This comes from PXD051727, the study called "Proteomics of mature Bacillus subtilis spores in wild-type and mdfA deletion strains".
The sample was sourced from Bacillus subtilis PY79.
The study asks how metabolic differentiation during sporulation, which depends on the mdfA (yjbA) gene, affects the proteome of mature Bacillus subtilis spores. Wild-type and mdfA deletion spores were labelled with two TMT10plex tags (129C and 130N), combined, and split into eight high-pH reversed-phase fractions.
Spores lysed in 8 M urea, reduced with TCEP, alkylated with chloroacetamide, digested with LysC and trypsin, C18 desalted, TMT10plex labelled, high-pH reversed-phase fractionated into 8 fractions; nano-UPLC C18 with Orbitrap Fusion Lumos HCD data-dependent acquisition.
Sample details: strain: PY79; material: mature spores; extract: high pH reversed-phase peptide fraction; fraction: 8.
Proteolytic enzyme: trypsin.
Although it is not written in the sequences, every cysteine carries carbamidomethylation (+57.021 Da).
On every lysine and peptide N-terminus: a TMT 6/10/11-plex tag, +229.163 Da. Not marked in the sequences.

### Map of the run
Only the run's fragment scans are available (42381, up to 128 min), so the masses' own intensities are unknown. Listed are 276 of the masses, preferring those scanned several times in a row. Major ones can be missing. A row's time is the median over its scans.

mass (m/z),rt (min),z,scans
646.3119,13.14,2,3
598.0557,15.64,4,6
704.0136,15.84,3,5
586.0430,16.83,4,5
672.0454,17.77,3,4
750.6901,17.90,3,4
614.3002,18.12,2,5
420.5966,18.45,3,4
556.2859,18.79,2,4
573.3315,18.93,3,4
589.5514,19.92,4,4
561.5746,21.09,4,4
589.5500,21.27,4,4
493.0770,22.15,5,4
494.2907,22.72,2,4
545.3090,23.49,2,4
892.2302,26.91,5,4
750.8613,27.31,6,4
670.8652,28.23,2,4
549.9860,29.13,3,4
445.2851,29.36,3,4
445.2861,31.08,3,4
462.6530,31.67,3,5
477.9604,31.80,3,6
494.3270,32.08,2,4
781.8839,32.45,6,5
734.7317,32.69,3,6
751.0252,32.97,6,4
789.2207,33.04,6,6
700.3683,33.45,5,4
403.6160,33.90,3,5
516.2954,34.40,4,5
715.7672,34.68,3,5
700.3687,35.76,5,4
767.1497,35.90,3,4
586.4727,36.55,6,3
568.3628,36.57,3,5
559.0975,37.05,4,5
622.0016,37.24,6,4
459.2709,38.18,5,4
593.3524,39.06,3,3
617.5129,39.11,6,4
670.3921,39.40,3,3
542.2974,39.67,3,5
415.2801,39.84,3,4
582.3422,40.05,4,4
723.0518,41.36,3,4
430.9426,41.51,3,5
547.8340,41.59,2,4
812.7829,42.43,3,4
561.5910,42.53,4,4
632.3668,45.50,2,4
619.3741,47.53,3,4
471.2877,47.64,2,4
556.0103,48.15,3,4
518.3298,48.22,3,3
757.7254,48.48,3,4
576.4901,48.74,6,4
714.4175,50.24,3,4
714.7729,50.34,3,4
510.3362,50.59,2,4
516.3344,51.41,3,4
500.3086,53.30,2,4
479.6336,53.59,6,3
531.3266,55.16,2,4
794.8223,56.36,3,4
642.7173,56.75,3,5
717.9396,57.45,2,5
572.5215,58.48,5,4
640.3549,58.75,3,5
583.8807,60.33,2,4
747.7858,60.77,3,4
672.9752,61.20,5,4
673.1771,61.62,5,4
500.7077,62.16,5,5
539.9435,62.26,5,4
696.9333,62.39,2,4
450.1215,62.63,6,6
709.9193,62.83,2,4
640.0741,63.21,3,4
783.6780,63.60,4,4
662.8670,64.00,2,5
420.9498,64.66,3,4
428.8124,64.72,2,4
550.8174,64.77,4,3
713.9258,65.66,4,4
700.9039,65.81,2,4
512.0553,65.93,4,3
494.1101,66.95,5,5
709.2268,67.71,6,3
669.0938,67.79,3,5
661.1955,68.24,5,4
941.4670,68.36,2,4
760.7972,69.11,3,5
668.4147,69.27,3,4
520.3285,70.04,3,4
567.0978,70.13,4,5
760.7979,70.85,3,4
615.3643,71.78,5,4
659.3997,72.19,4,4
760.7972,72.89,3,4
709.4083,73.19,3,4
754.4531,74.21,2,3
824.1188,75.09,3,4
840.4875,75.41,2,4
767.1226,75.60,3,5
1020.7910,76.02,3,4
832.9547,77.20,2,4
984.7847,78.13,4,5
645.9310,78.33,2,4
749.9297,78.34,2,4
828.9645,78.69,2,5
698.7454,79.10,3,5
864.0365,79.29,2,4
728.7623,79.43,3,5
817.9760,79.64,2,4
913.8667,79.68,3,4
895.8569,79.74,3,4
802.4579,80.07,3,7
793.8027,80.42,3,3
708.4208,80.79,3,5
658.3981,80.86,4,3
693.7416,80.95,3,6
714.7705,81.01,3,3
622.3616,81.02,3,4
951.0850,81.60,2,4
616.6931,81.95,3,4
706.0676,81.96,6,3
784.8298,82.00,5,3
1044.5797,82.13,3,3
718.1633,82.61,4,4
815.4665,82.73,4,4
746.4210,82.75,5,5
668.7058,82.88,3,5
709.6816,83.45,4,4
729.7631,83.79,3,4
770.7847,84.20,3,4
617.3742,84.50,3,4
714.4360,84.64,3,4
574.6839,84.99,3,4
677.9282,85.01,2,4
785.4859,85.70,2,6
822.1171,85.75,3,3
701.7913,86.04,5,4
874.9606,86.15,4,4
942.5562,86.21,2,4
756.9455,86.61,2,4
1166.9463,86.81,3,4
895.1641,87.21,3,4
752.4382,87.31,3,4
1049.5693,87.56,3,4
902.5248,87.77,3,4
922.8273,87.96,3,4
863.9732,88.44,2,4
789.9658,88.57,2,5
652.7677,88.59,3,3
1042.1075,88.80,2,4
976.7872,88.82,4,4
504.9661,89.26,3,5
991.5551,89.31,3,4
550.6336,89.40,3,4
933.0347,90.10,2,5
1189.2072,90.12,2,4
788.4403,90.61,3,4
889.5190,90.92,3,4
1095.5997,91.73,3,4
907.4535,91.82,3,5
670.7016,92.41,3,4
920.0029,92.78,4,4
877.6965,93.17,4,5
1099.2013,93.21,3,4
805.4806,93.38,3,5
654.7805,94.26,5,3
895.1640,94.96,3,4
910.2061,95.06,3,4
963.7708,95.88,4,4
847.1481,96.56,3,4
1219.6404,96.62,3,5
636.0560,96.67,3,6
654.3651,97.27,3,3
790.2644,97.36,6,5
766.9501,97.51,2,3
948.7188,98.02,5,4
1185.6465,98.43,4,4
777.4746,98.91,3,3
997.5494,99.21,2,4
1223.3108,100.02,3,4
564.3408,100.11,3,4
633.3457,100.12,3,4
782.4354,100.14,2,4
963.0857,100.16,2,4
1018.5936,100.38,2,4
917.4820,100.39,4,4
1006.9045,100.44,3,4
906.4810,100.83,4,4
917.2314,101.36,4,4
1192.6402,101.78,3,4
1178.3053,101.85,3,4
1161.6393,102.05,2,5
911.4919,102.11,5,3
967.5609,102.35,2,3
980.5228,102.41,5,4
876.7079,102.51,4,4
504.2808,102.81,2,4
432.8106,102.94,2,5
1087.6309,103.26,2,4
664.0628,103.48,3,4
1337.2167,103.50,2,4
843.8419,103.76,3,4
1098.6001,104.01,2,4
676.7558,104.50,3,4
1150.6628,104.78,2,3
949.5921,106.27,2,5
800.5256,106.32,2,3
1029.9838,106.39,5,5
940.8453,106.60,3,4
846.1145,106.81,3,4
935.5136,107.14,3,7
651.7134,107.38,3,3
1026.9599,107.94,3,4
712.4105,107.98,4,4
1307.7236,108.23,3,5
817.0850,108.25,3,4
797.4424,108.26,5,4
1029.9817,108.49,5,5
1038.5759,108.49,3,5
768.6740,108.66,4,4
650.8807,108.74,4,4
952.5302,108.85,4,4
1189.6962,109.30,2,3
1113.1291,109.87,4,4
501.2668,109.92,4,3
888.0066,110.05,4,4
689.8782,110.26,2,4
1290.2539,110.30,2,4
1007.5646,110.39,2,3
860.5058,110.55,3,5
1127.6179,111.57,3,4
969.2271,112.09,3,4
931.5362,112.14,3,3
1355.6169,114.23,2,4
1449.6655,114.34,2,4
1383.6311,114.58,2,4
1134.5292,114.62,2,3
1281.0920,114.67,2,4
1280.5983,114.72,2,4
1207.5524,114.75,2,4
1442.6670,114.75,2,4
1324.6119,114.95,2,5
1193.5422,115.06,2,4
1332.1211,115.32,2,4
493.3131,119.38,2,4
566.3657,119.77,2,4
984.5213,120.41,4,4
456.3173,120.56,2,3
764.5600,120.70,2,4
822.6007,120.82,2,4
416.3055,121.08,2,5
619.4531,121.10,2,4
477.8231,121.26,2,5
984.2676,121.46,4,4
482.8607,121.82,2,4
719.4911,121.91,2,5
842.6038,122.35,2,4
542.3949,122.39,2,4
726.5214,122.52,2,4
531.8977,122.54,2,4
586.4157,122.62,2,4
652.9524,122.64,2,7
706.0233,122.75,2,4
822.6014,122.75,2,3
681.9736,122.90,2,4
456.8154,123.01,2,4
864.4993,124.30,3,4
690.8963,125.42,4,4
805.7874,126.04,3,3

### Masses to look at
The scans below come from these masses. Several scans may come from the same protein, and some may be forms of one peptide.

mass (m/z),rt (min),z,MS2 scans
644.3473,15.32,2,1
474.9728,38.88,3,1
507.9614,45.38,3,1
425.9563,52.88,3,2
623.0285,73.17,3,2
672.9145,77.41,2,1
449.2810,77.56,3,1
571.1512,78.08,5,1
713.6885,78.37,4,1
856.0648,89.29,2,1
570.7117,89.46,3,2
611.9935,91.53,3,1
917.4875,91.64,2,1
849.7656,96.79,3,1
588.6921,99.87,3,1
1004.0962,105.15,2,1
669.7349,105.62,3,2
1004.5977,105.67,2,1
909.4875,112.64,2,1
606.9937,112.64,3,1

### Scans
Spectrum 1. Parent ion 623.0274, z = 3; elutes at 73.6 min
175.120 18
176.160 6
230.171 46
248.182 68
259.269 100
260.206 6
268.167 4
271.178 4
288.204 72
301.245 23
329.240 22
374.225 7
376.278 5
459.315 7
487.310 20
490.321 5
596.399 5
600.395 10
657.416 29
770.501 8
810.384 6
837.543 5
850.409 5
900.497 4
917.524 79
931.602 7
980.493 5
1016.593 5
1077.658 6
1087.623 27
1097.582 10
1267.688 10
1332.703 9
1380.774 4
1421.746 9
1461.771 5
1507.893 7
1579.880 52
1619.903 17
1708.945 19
ID: not identified

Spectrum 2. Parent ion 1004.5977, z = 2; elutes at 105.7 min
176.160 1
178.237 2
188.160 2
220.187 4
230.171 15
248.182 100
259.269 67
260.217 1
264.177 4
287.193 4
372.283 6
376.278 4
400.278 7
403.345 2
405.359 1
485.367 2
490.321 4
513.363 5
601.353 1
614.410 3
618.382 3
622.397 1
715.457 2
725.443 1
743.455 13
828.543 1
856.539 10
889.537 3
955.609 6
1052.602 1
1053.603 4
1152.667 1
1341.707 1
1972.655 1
ID: GLLTELVYGTLQNK as its M+1 isotope
ID confidence: 0.99
Source protein: Probable ribosomal RNA small subunit methyltransferase B (rsmB, P94464)
Explained peaks:
- 230.171: intact tag
- 287.193: b1
- 372.283: a2
- 376.278: y1
- 400.278: b2
- 485.367: a3
- 490.321: y2
- 513.363: b3
- 601.353: y3-17
- 614.410: b4
- 618.382: y3
- 715.457: a5
- 725.443: b5-18
- 743.455: b5
- 828.543: a6
- 856.539: b6
- 889.537: y6
- 955.609: b7
- 1052.602: y7
- 1053.603: y7 13C

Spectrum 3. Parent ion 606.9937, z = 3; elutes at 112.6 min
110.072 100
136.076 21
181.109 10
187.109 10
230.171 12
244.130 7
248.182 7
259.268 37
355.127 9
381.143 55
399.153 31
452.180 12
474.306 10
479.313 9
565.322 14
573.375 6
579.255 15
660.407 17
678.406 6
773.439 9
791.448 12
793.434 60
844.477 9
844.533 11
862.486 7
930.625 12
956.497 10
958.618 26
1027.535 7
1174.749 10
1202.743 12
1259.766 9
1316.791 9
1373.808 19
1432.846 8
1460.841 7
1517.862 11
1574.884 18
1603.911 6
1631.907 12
ID: TSFLDYAMSVIVSR as its M+1 isotope
ID confidence: 0.99
Source protein: DNA gyrase subunit A (gyrA, P05653)
Explained peaks:
- 136.076: Imm-Y
- 230.171: intact tag
- 474.306: y4
- 565.322: b3
- 573.375: y5
- 660.407: y6
- 678.406: b4
- 773.439: y7-18
- 791.448: y7
- 793.434: b5
- 844.477: y8-18
- 862.486: y8
- 956.497: b6
- 1027.535: b7

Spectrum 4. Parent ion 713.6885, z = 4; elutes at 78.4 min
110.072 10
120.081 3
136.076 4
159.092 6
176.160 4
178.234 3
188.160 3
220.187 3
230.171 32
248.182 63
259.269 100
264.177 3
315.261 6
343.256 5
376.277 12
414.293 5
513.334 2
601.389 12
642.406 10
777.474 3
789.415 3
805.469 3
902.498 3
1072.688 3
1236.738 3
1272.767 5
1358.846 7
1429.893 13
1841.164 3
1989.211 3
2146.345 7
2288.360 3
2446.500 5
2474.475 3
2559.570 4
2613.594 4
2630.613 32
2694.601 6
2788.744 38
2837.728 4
ID: IALDYM(ox)LKPFINKPQK
ID confidence: 0.99
Source protein: Probable ribosomal RNA small subunit methyltransferase B (rsmB, P94464)
Explained peaks:
- 120.081: Imm-F
- 136.076: Imm-Y
- 230.171: intact tag
- 315.261: a1
- 343.256: b1
- 376.277: y1
- 414.293: b2
- 601.389: y3
- 642.406: b4
- 777.474: a5
- 805.469: b5
- 1072.688: y5
- 1358.846: b8-64
- 1429.893: y8
- 2146.345: y12-64

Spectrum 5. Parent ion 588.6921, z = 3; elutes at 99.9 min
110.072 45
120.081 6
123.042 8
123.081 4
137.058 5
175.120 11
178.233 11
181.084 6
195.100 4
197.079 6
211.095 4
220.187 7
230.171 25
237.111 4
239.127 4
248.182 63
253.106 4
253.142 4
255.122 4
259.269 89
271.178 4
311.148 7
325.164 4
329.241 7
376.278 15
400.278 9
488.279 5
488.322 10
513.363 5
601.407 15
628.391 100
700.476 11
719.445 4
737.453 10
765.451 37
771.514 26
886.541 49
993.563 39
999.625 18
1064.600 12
ID: VALDHLDAVISLIR
ID confidence: 0.99
Source protein: DNA gyrase subunit A (gyrA, P05653)
Explained peaks:
- 110.072: Imm-H
- 175.120: y1
- 230.171: intact tag
- 271.178: y2-17
- 329.241: b1
- 400.278: b2
- 488.279: b7-18(2+)
- 488.322: y4
- 513.363: b3
- 601.407: y5
- 628.391: b4
- 700.476: y6
- 737.453: a5
- 765.451: b5
- 771.514: y7
- 886.541: y8
- 993.563: b7
- 999.625: y9
- 1064.600: b8

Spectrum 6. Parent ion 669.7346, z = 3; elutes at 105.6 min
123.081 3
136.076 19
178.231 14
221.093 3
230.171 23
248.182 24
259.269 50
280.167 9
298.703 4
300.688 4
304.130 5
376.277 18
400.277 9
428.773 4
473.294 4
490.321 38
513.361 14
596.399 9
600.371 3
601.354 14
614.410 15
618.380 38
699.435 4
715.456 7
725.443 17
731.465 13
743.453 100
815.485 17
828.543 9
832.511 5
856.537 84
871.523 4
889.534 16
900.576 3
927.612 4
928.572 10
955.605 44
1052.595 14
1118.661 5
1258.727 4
ID: GLLTELVYGTLQNK
ID confidence: 0.99
Source protein: Probable ribosomal RNA small subunit methyltransferase B (rsmB, P94464)
Explained peaks:
- 136.076: Imm-Y
- 221.093: internal YG
- 230.171: intact tag
- 376.277: y1
- 400.277: b2
- 473.294: y2-17
- 490.321: y2
- 513.361: b3
- 596.399: b4-18
- 600.371: y3-18
- 601.354: y3-17
- 614.410: b4
- 618.380: y3
- 715.456: a5
- 725.443: b5-18
- 731.465: y4
- 743.453: b5
- 815.485: y5-17
- 828.543: a6
- 832.511: y5
- 856.537: b6
- 871.523: y6-18
- 889.534: y6
- 927.612: a7
- 955.605: b7
- 1052.595: y7
- 1118.661: b8
- 1258.727: b10-18

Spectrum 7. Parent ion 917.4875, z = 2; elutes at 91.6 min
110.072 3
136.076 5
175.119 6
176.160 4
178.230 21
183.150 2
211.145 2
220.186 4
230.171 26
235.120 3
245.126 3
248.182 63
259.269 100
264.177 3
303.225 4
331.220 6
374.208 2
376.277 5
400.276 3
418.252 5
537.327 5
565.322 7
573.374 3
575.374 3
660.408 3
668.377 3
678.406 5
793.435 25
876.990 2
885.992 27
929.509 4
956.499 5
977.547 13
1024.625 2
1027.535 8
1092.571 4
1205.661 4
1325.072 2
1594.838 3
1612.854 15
ID: TSFLDYAM(ox)SVIVSR
ID confidence: 0.99
Source protein: DNA gyrase subunit A (gyrA, P05653)
Explained peaks:
- 136.076: Imm-Y
- 175.119: y1
- 230.171: intact tag
- 245.126: y2-17
- 303.225: a1
- 331.220: b1
- 418.252: b2
- 537.327: a3
- 565.322: b3
- 573.374: y5
- 660.408: y6
- 678.406: b4
- 793.435: b5
- 956.499: b6
- 977.547: y9-64
- 1027.535: b7
- 1092.571: y10-64
- 1205.661: y11-64

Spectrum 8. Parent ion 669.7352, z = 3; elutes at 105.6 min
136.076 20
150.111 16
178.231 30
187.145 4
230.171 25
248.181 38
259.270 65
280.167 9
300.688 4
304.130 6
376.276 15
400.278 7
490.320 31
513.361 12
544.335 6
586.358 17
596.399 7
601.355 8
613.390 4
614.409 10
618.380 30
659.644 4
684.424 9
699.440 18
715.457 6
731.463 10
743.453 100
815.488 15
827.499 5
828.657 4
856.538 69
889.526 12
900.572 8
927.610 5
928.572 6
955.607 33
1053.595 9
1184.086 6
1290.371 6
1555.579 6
Same precursor as scan 6 and at about the same time. Recurring here: scan 6's b5, b6, b7, y1, y2, y3, y4 and y6.
ID: GLLTELVYGTLQNK
ID confidence: 0.99
Source protein: Probable ribosomal RNA small subunit methyltransferase B (rsmB, P94464)
Explained peaks:
- 136.076: Imm-Y
- 230.171: intact tag
- 376.276: y1
- 400.278: b2
- 490.320: y2
- 513.361: b3
- 596.399: b4-18
- 601.355: y3-17
- 614.409: b4
- 618.380: y3
- 715.457: a5
- 731.463: y4
- 743.453: b5
- 815.488: y5-17
- 856.538: b6
- 889.526: y6
- 927.610: a7
- 955.607: b7

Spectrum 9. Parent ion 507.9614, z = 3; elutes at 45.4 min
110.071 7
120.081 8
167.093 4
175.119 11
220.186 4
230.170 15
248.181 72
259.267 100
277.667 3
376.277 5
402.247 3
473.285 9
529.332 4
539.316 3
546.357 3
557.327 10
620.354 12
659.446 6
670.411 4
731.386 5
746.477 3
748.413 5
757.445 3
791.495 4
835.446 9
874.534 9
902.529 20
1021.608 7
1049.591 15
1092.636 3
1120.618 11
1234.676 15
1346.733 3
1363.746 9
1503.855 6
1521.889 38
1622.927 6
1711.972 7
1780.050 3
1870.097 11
ID: RTSLSQFANIR
ID confidence: 0.99
Source protein: DNA gyrase subunit A (gyrA, P05653)
Explained peaks:
- 120.081: Imm-F
- 175.119: y1
- 230.170: intact tag
- 402.247: y3
- 473.285: y4
- 546.357: a3
- 557.327: b3-17
- 620.354: y5
- 670.411: b4-17
- 731.386: y6-17
- 748.413: y6
- 757.445: b5-17
- 835.446: y7
- 874.534: a6
- 902.529: b6
- 1021.608: a7
- 1049.591: b7
- 1234.676: b9

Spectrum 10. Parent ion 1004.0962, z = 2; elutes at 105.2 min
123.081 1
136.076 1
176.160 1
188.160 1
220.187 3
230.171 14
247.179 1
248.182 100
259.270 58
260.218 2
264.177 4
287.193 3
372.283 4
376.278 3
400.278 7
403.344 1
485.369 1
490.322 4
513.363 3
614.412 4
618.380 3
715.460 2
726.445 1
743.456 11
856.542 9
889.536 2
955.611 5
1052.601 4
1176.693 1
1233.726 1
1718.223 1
The same neutral mass as scan 6, at another charge and at about the same time. The peaks in common include that scan's b5, b6, b7, y1, y2, y3, y6 and y7.
ID: GLLTELVYGTLQNK
ID confidence: 0.99
Source protein: Probable ribosomal RNA small subunit methyltransferase B (rsmB, P94464)
Explained peaks:
- 136.076: Imm-Y
- 230.171: intact tag
- 287.193: b1
- 372.283: a2
- 376.278: y1
- 400.278: b2
- 485.369: a3
- 490.322: y2
- 513.363: b3
- 614.412: b4
- 618.380: y3
- 715.460: a5
- 743.456: b5
- 856.542: b6
- 889.536: y6
- 955.611: b7
- 1052.601: y7

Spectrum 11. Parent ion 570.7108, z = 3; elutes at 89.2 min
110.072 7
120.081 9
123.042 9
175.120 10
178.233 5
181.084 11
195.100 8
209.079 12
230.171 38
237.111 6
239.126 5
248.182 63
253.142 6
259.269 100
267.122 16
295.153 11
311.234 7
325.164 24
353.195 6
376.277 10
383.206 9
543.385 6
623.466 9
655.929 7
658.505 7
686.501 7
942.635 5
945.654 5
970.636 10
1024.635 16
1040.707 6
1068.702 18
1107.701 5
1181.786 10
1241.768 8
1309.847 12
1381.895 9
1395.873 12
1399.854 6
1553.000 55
ID: VKPWVIQLLR
ID confidence: 0.99
Source protein: Probable ribosomal RNA small subunit methyltransferase B (rsmB, P94464)
Explained peaks:
- 175.120: y1
- 230.171: intact tag
- 658.505: a2
- 686.501: b2
- 1024.635: y8
- 1040.707: a5
- 1068.702: b5
- 1181.786: b6
- 1309.847: b7
- 1381.895: y9

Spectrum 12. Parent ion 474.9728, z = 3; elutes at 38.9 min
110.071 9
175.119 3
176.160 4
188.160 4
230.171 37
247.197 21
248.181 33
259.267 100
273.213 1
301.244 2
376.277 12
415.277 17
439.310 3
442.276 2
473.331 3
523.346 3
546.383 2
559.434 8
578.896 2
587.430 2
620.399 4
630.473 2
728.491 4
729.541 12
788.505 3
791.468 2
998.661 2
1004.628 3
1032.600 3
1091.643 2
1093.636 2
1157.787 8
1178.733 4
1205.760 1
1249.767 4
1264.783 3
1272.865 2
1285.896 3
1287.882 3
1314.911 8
ID: no peptide assigned

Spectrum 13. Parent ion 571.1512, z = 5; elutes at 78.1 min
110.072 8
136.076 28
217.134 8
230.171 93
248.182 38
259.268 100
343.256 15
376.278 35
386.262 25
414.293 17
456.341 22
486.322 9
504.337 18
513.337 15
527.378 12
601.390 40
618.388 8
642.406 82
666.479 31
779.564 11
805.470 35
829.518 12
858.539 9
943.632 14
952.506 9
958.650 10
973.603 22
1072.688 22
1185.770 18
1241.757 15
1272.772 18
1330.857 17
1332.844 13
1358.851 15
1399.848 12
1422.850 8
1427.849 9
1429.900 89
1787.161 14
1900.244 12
Same neutral mass as scan 4, at another charge and at about the same time. The peaks in common include scan 4's b1, b2, b4, b5, y1, y3, y5 and y8.
ID: IALDYM(ox)LKPFINKPQK
ID confidence: 0.99
Source protein: Probable ribosomal RNA small subunit methyltransferase B (rsmB, P94464)
Explained peaks:
- 136.076: Imm-Y
- 230.171: intact tag
- 343.256: b1
- 376.278: y1
- 414.293: b2
- 504.337: y2
- 527.378: b3
- 601.390: y3
- 618.388: internal M(ox)LK
- 642.406: b4
- 805.470: b5
- 829.518: internal PFINK
- 952.506: b6
- 958.650: y4
- 1072.688: y5
- 1185.770: y6
- 1332.844: y7
- 1358.851: b8-64
- 1422.850: b8
- 1429.900: y8
- 1787.161: y9
- 1900.244: y10

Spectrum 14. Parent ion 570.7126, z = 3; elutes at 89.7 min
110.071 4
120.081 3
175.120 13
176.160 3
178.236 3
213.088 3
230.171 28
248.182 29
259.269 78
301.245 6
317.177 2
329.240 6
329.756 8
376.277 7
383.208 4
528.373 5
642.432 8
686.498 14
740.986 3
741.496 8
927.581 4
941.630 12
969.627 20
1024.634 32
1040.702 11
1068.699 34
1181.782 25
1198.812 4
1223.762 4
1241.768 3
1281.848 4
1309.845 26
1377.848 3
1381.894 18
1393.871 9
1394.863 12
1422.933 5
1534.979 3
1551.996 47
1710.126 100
Same precursor as scan 11. The peaks in common include scan 11's b2, b5, b6, b7, y1, y8 and y9.
ID: VKPWVIQLLR
ID confidence: 0.99
Source protein: Probable ribosomal RNA small subunit methyltransferase B (rsmB, P94464)
Explained peaks:
- 175.120: y1
- 230.171: intact tag
- 301.245: a1
- 329.240: b1
- 383.208: internal PWV
- 642.432: y5
- 686.498: b2
- 741.496: y6
- 927.581: y7
- 969.627: b4
- 1024.634: y8
- 1040.702: a5
- 1068.699: b5
- 1181.782: b6
- 1281.848: a7
- 1309.845: b7
- 1381.894: y9
- 1422.933: b8
- 1710.126: precursor

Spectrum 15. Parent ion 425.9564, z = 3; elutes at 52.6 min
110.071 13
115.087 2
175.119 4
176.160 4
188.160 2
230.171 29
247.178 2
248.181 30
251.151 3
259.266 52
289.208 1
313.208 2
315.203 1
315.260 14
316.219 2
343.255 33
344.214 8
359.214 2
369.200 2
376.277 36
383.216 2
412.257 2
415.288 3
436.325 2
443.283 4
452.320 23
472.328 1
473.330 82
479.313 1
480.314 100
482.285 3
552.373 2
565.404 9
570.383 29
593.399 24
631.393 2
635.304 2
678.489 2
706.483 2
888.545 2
ID: IHLIPPK
ID confidence: 0.99
Source protein: Probable ribosomal RNA small subunit methyltransferase B (rsmB, P94464)
Explained peaks:
- 110.071: Imm-H
- 230.171: intact tag
- 251.151: internal HL
- 315.260: a1
- 343.255: b1
- 376.277: y1
- 452.320: a2
- 473.330: y2
- 480.314: b2
- 552.373: y3-18
- 565.404: a3
- 570.383: y3
- 593.399: b3
- 678.489: a4
- 706.483: b4

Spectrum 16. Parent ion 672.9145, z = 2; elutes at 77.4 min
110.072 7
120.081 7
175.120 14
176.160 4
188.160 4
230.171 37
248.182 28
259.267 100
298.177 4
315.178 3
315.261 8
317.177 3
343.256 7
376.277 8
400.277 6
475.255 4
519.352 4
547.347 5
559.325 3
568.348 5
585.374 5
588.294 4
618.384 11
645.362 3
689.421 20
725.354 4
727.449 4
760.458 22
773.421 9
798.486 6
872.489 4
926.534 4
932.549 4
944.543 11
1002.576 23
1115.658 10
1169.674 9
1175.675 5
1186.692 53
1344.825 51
ID: LGFAAAPSLLR
ID confidence: 0.99
Source protein: Putative aminotransferase YugH (yugH, Q795M6)
Explained peaks:
- 120.081: Imm-F
- 175.120: y1
- 230.171: intact tag
- 298.177: internal PSL
- 315.261: a1
- 343.256: b1
- 400.277: b2
- 519.352: a3
- 547.347: b3
- 568.348: y5-17
- 585.374: y5
- 618.384: b4
- 689.421: b5
- 727.449: y7
- 760.458: b6
- 798.486: y8
- 926.534: b8-18
- 944.543: b8
- 1002.576: y10
- 1344.825: precursor

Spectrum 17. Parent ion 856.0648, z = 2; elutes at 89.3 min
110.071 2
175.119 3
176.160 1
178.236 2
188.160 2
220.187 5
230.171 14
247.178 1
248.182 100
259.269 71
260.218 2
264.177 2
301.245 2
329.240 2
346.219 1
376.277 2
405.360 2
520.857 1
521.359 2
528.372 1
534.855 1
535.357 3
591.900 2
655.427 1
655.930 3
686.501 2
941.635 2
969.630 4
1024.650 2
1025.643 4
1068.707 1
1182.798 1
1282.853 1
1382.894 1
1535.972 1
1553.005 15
ID: VKPWVIQLLR as its M+1 isotope
ID confidence: 0.85
Source protein: Probable ribosomal RNA small subunit methyltransferase B (rsmB, P94464)
Explained peaks:
- 175.119: y1
- 230.171: intact tag
- 301.245: a1
- 329.240: b1
- 534.855: b5(2+)
- 535.357: b5(2+) 13C
- 655.427: b7(2+)
- 655.930: b7(2+) 13C
- 686.501: b2
- 941.635: a4
- 969.630: b4
- 1068.707: b5

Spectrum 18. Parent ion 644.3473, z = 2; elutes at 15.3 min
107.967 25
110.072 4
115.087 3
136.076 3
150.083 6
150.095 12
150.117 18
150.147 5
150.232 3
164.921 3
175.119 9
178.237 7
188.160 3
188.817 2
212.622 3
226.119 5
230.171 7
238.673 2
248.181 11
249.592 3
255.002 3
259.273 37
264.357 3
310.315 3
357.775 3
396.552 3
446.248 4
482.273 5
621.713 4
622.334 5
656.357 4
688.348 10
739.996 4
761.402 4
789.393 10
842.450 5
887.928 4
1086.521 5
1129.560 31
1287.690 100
ID: SEQNTPQVR
ID confidence: 0.90
Source protein: DNA gyrase subunit A (gyrA, P05653)
Explained peaks:
- 175.119: y1
- 230.171: intact tag
- 446.248: b2
- 482.273: y4-17
- 688.348: b4
- 761.402: a5
- 789.393: b5
- 842.450: y7
- 1287.690: precursor

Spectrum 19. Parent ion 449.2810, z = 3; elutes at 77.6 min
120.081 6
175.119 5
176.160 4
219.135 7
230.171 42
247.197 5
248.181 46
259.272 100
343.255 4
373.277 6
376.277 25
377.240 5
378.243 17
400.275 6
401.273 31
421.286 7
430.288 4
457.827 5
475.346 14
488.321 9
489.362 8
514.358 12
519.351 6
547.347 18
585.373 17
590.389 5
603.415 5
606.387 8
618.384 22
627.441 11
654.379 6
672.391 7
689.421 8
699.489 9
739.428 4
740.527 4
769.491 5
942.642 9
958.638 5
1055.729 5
ID: LGFAAAPSLLR as its M+1 isotope
ID confidence: 0.99
Source protein: Putative aminotransferase YugH (yugH, Q795M6)
Explained peaks:
- 120.081: Imm-F
- 175.119: y1
- 230.171: intact tag
- 343.255: b1
- 400.275: b2
- 488.321: y4
- 519.351: a3
- 547.347: b3
- 585.373: y5
- 590.389: a4
- 618.384: b4
- 689.421: b5

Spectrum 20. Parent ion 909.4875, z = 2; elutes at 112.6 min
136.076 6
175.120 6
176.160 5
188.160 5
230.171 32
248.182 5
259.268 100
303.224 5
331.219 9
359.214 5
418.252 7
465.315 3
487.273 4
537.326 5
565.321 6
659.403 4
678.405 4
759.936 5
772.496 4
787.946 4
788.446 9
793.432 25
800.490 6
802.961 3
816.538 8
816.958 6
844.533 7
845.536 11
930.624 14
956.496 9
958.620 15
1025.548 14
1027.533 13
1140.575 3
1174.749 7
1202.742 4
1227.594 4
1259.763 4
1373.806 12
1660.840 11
Relative to scan 7, this peptide measures about 16.00 Da lighter. Shared peaks include scan 7's b1, b2, b3, b4, b5, b6, b7 and y1.
ID: TSFLDYAMSVIVSR
ID confidence: 0.99
Source protein: DNA gyrase subunit A (gyrA, P05653)
Explained peaks:
- 136.076: Imm-Y
- 175.120: y1
- 230.171: intact tag
- 303.224: a1
- 331.219: b1
- 418.252: b2
- 537.326: a3
- 565.321: b3
- 678.405: b4
- 793.432: b5
- 956.496: b6
- 1025.548: y9
- 1027.533: b7
- 1140.575: y10
- 1227.594: b9-18

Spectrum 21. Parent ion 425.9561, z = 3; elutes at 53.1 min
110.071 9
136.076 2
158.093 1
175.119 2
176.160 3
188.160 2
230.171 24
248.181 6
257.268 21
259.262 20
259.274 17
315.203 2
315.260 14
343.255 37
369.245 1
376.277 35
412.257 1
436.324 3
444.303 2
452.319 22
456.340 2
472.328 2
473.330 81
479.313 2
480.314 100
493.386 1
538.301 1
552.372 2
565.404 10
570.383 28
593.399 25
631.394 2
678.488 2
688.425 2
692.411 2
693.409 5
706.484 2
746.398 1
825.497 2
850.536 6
Same precursor as scan 15. Shared peaks include that scan's b1, b2, b3, b4, y1, y2 and y3.
ID: IHLIPPK
ID confidence: 0.99
Source protein: Probable ribosomal RNA small subunit methyltransferase B (rsmB, P94464)
Explained peaks:
- 110.071: Imm-H
- 230.171: intact tag
- 315.260: a1
- 343.255: b1
- 376.277: y1
- 452.319: a2
- 473.330: y2
- 480.314: b2
- 552.372: y3-18
- 565.404: a3
- 570.383: y3
- 593.399: b3
- 678.488: a4
- 706.484: b4

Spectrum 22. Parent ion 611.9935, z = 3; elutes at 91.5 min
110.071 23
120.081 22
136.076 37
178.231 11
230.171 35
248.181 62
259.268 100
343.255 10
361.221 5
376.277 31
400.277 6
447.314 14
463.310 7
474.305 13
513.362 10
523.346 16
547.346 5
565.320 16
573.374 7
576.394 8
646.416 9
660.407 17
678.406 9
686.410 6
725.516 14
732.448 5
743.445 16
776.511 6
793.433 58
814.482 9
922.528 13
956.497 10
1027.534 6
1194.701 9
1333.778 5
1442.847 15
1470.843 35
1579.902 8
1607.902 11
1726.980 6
The same neutral mass as scan 7, at another charge and at about the same time. Recurring here: scan 7's b3, b4, b5, b6, b7, y5 and y6.
ID: TSFLDYAM(ox)SVIVSR
ID confidence: 0.99
Source protein: DNA gyrase subunit A (gyrA, P05653)
Explained peaks:
- 120.081: Imm-F
- 136.076: Imm-Y
- 230.171: intact tag
- 361.221: y3
- 474.305: y4
- 565.320: b3
- 573.374: y5
- 660.407: y6
- 678.406: b4
- 743.445: y7-64
- 793.433: b5
- 814.482: y8-64
- 956.497: b6
- 1027.534: b7
Further peaks fit a co-eluting peptide: IFGVFEHTVLSK, charge 3, m/z 612.37; its peaks: y1 376.277, y2 463.310, b3 547.346, y3 576.394, b4 646.416, y5 776.511, b6 922.528

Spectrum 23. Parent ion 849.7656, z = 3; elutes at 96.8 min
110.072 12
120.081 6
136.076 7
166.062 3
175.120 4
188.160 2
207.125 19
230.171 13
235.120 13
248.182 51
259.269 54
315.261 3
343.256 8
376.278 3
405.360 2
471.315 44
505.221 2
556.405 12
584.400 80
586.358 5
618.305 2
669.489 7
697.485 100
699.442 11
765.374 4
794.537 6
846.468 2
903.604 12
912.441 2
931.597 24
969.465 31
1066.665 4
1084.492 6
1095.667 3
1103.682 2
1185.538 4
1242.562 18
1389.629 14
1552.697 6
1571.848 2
ID: LQILPHYFGTDGFFICSM(ox)R
ID confidence: 0.90
Source protein: Probable ribosomal RNA small subunit methyltransferase B (rsmB, P94464)
Explained peaks:
- 110.072: Imm-H
- 120.081: Imm-F
- 136.076: Imm-Y
- 175.120: y1
- 207.125: internal PH-28
- 230.171: intact tag
- 235.120: internal PH
- 315.261: a1
- 343.256: b1
- 471.315: b2
- 505.221: y4-64
- 556.405: a3
- 584.400: b3
- 618.305: y5-64
- 669.489: a4
- 697.485: b4
- 765.374: y6-64
- 794.537: b5
- 903.604: a6
- 912.441: y7-64
- 931.597: b6
- 969.465: y8-64
- 1084.492: y9-64
- 1185.538: y10-64
- 1242.562: y11-64
- 1389.629: y12-64
- 1552.697: y13-64
- 1571.848: b12

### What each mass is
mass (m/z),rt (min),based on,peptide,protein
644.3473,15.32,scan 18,SEQNTPQVR,gyrA
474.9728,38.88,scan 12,not assigned,-
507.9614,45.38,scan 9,RTSLSQFANIR,gyrA
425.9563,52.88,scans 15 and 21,IHLIPPK,rsmB
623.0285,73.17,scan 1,not assigned,-
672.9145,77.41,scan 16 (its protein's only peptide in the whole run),LGFAAAPSLLR,yugH (rests on one peptide)
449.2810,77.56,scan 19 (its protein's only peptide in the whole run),LGFAAAPSLLR as its M+1 isotope,yugH (rests on one peptide)
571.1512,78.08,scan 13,IALDYM(ox)LKPFINKPQK,rsmB
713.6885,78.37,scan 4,IALDYM(ox)LKPFINKPQK,rsmB
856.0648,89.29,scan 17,VKPWVIQLLR as its M+1 isotope,rsmB
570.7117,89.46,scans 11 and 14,VKPWVIQLLR,rsmB
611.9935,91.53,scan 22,TSFLDYAM(ox)SVIVSR,gyrA
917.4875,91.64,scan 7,TSFLDYAM(ox)SVIVSR,gyrA
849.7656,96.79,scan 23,LQILPHYFGTDGFFICSM(ox)R,rsmB
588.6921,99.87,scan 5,VALDHLDAVISLIR,gyrA
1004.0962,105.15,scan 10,GLLTELVYGTLQNK,rsmB
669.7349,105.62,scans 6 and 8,GLLTELVYGTLQNK,rsmB
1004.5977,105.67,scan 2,GLLTELVYGTLQNK as its M+1 isotope,rsmB
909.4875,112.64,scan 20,TSFLDYAMSVIVSR,gyrA
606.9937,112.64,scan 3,TSFLDYAMSVIVSR as its M+1 isotope,gyrA

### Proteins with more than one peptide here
- Scans 2, 4, 6, 8, 10, 11, 13, 14, 15, 17, 21 and 23: 5 peptides of Probable ribosomal RNA small subunit methyltransferase B (rsmB, P94464). These scans cover residues 43-82, 173-179 and 426-444 of its 447 residues.
- Scans 3, 5, 7, 9, 18, 20 and 22: 4 peptides of DNA gyrase subunit A (gyrA, P05653). These scans cover residues 2-10, 20-33, 385-398 and 624-634 of its 821 residues.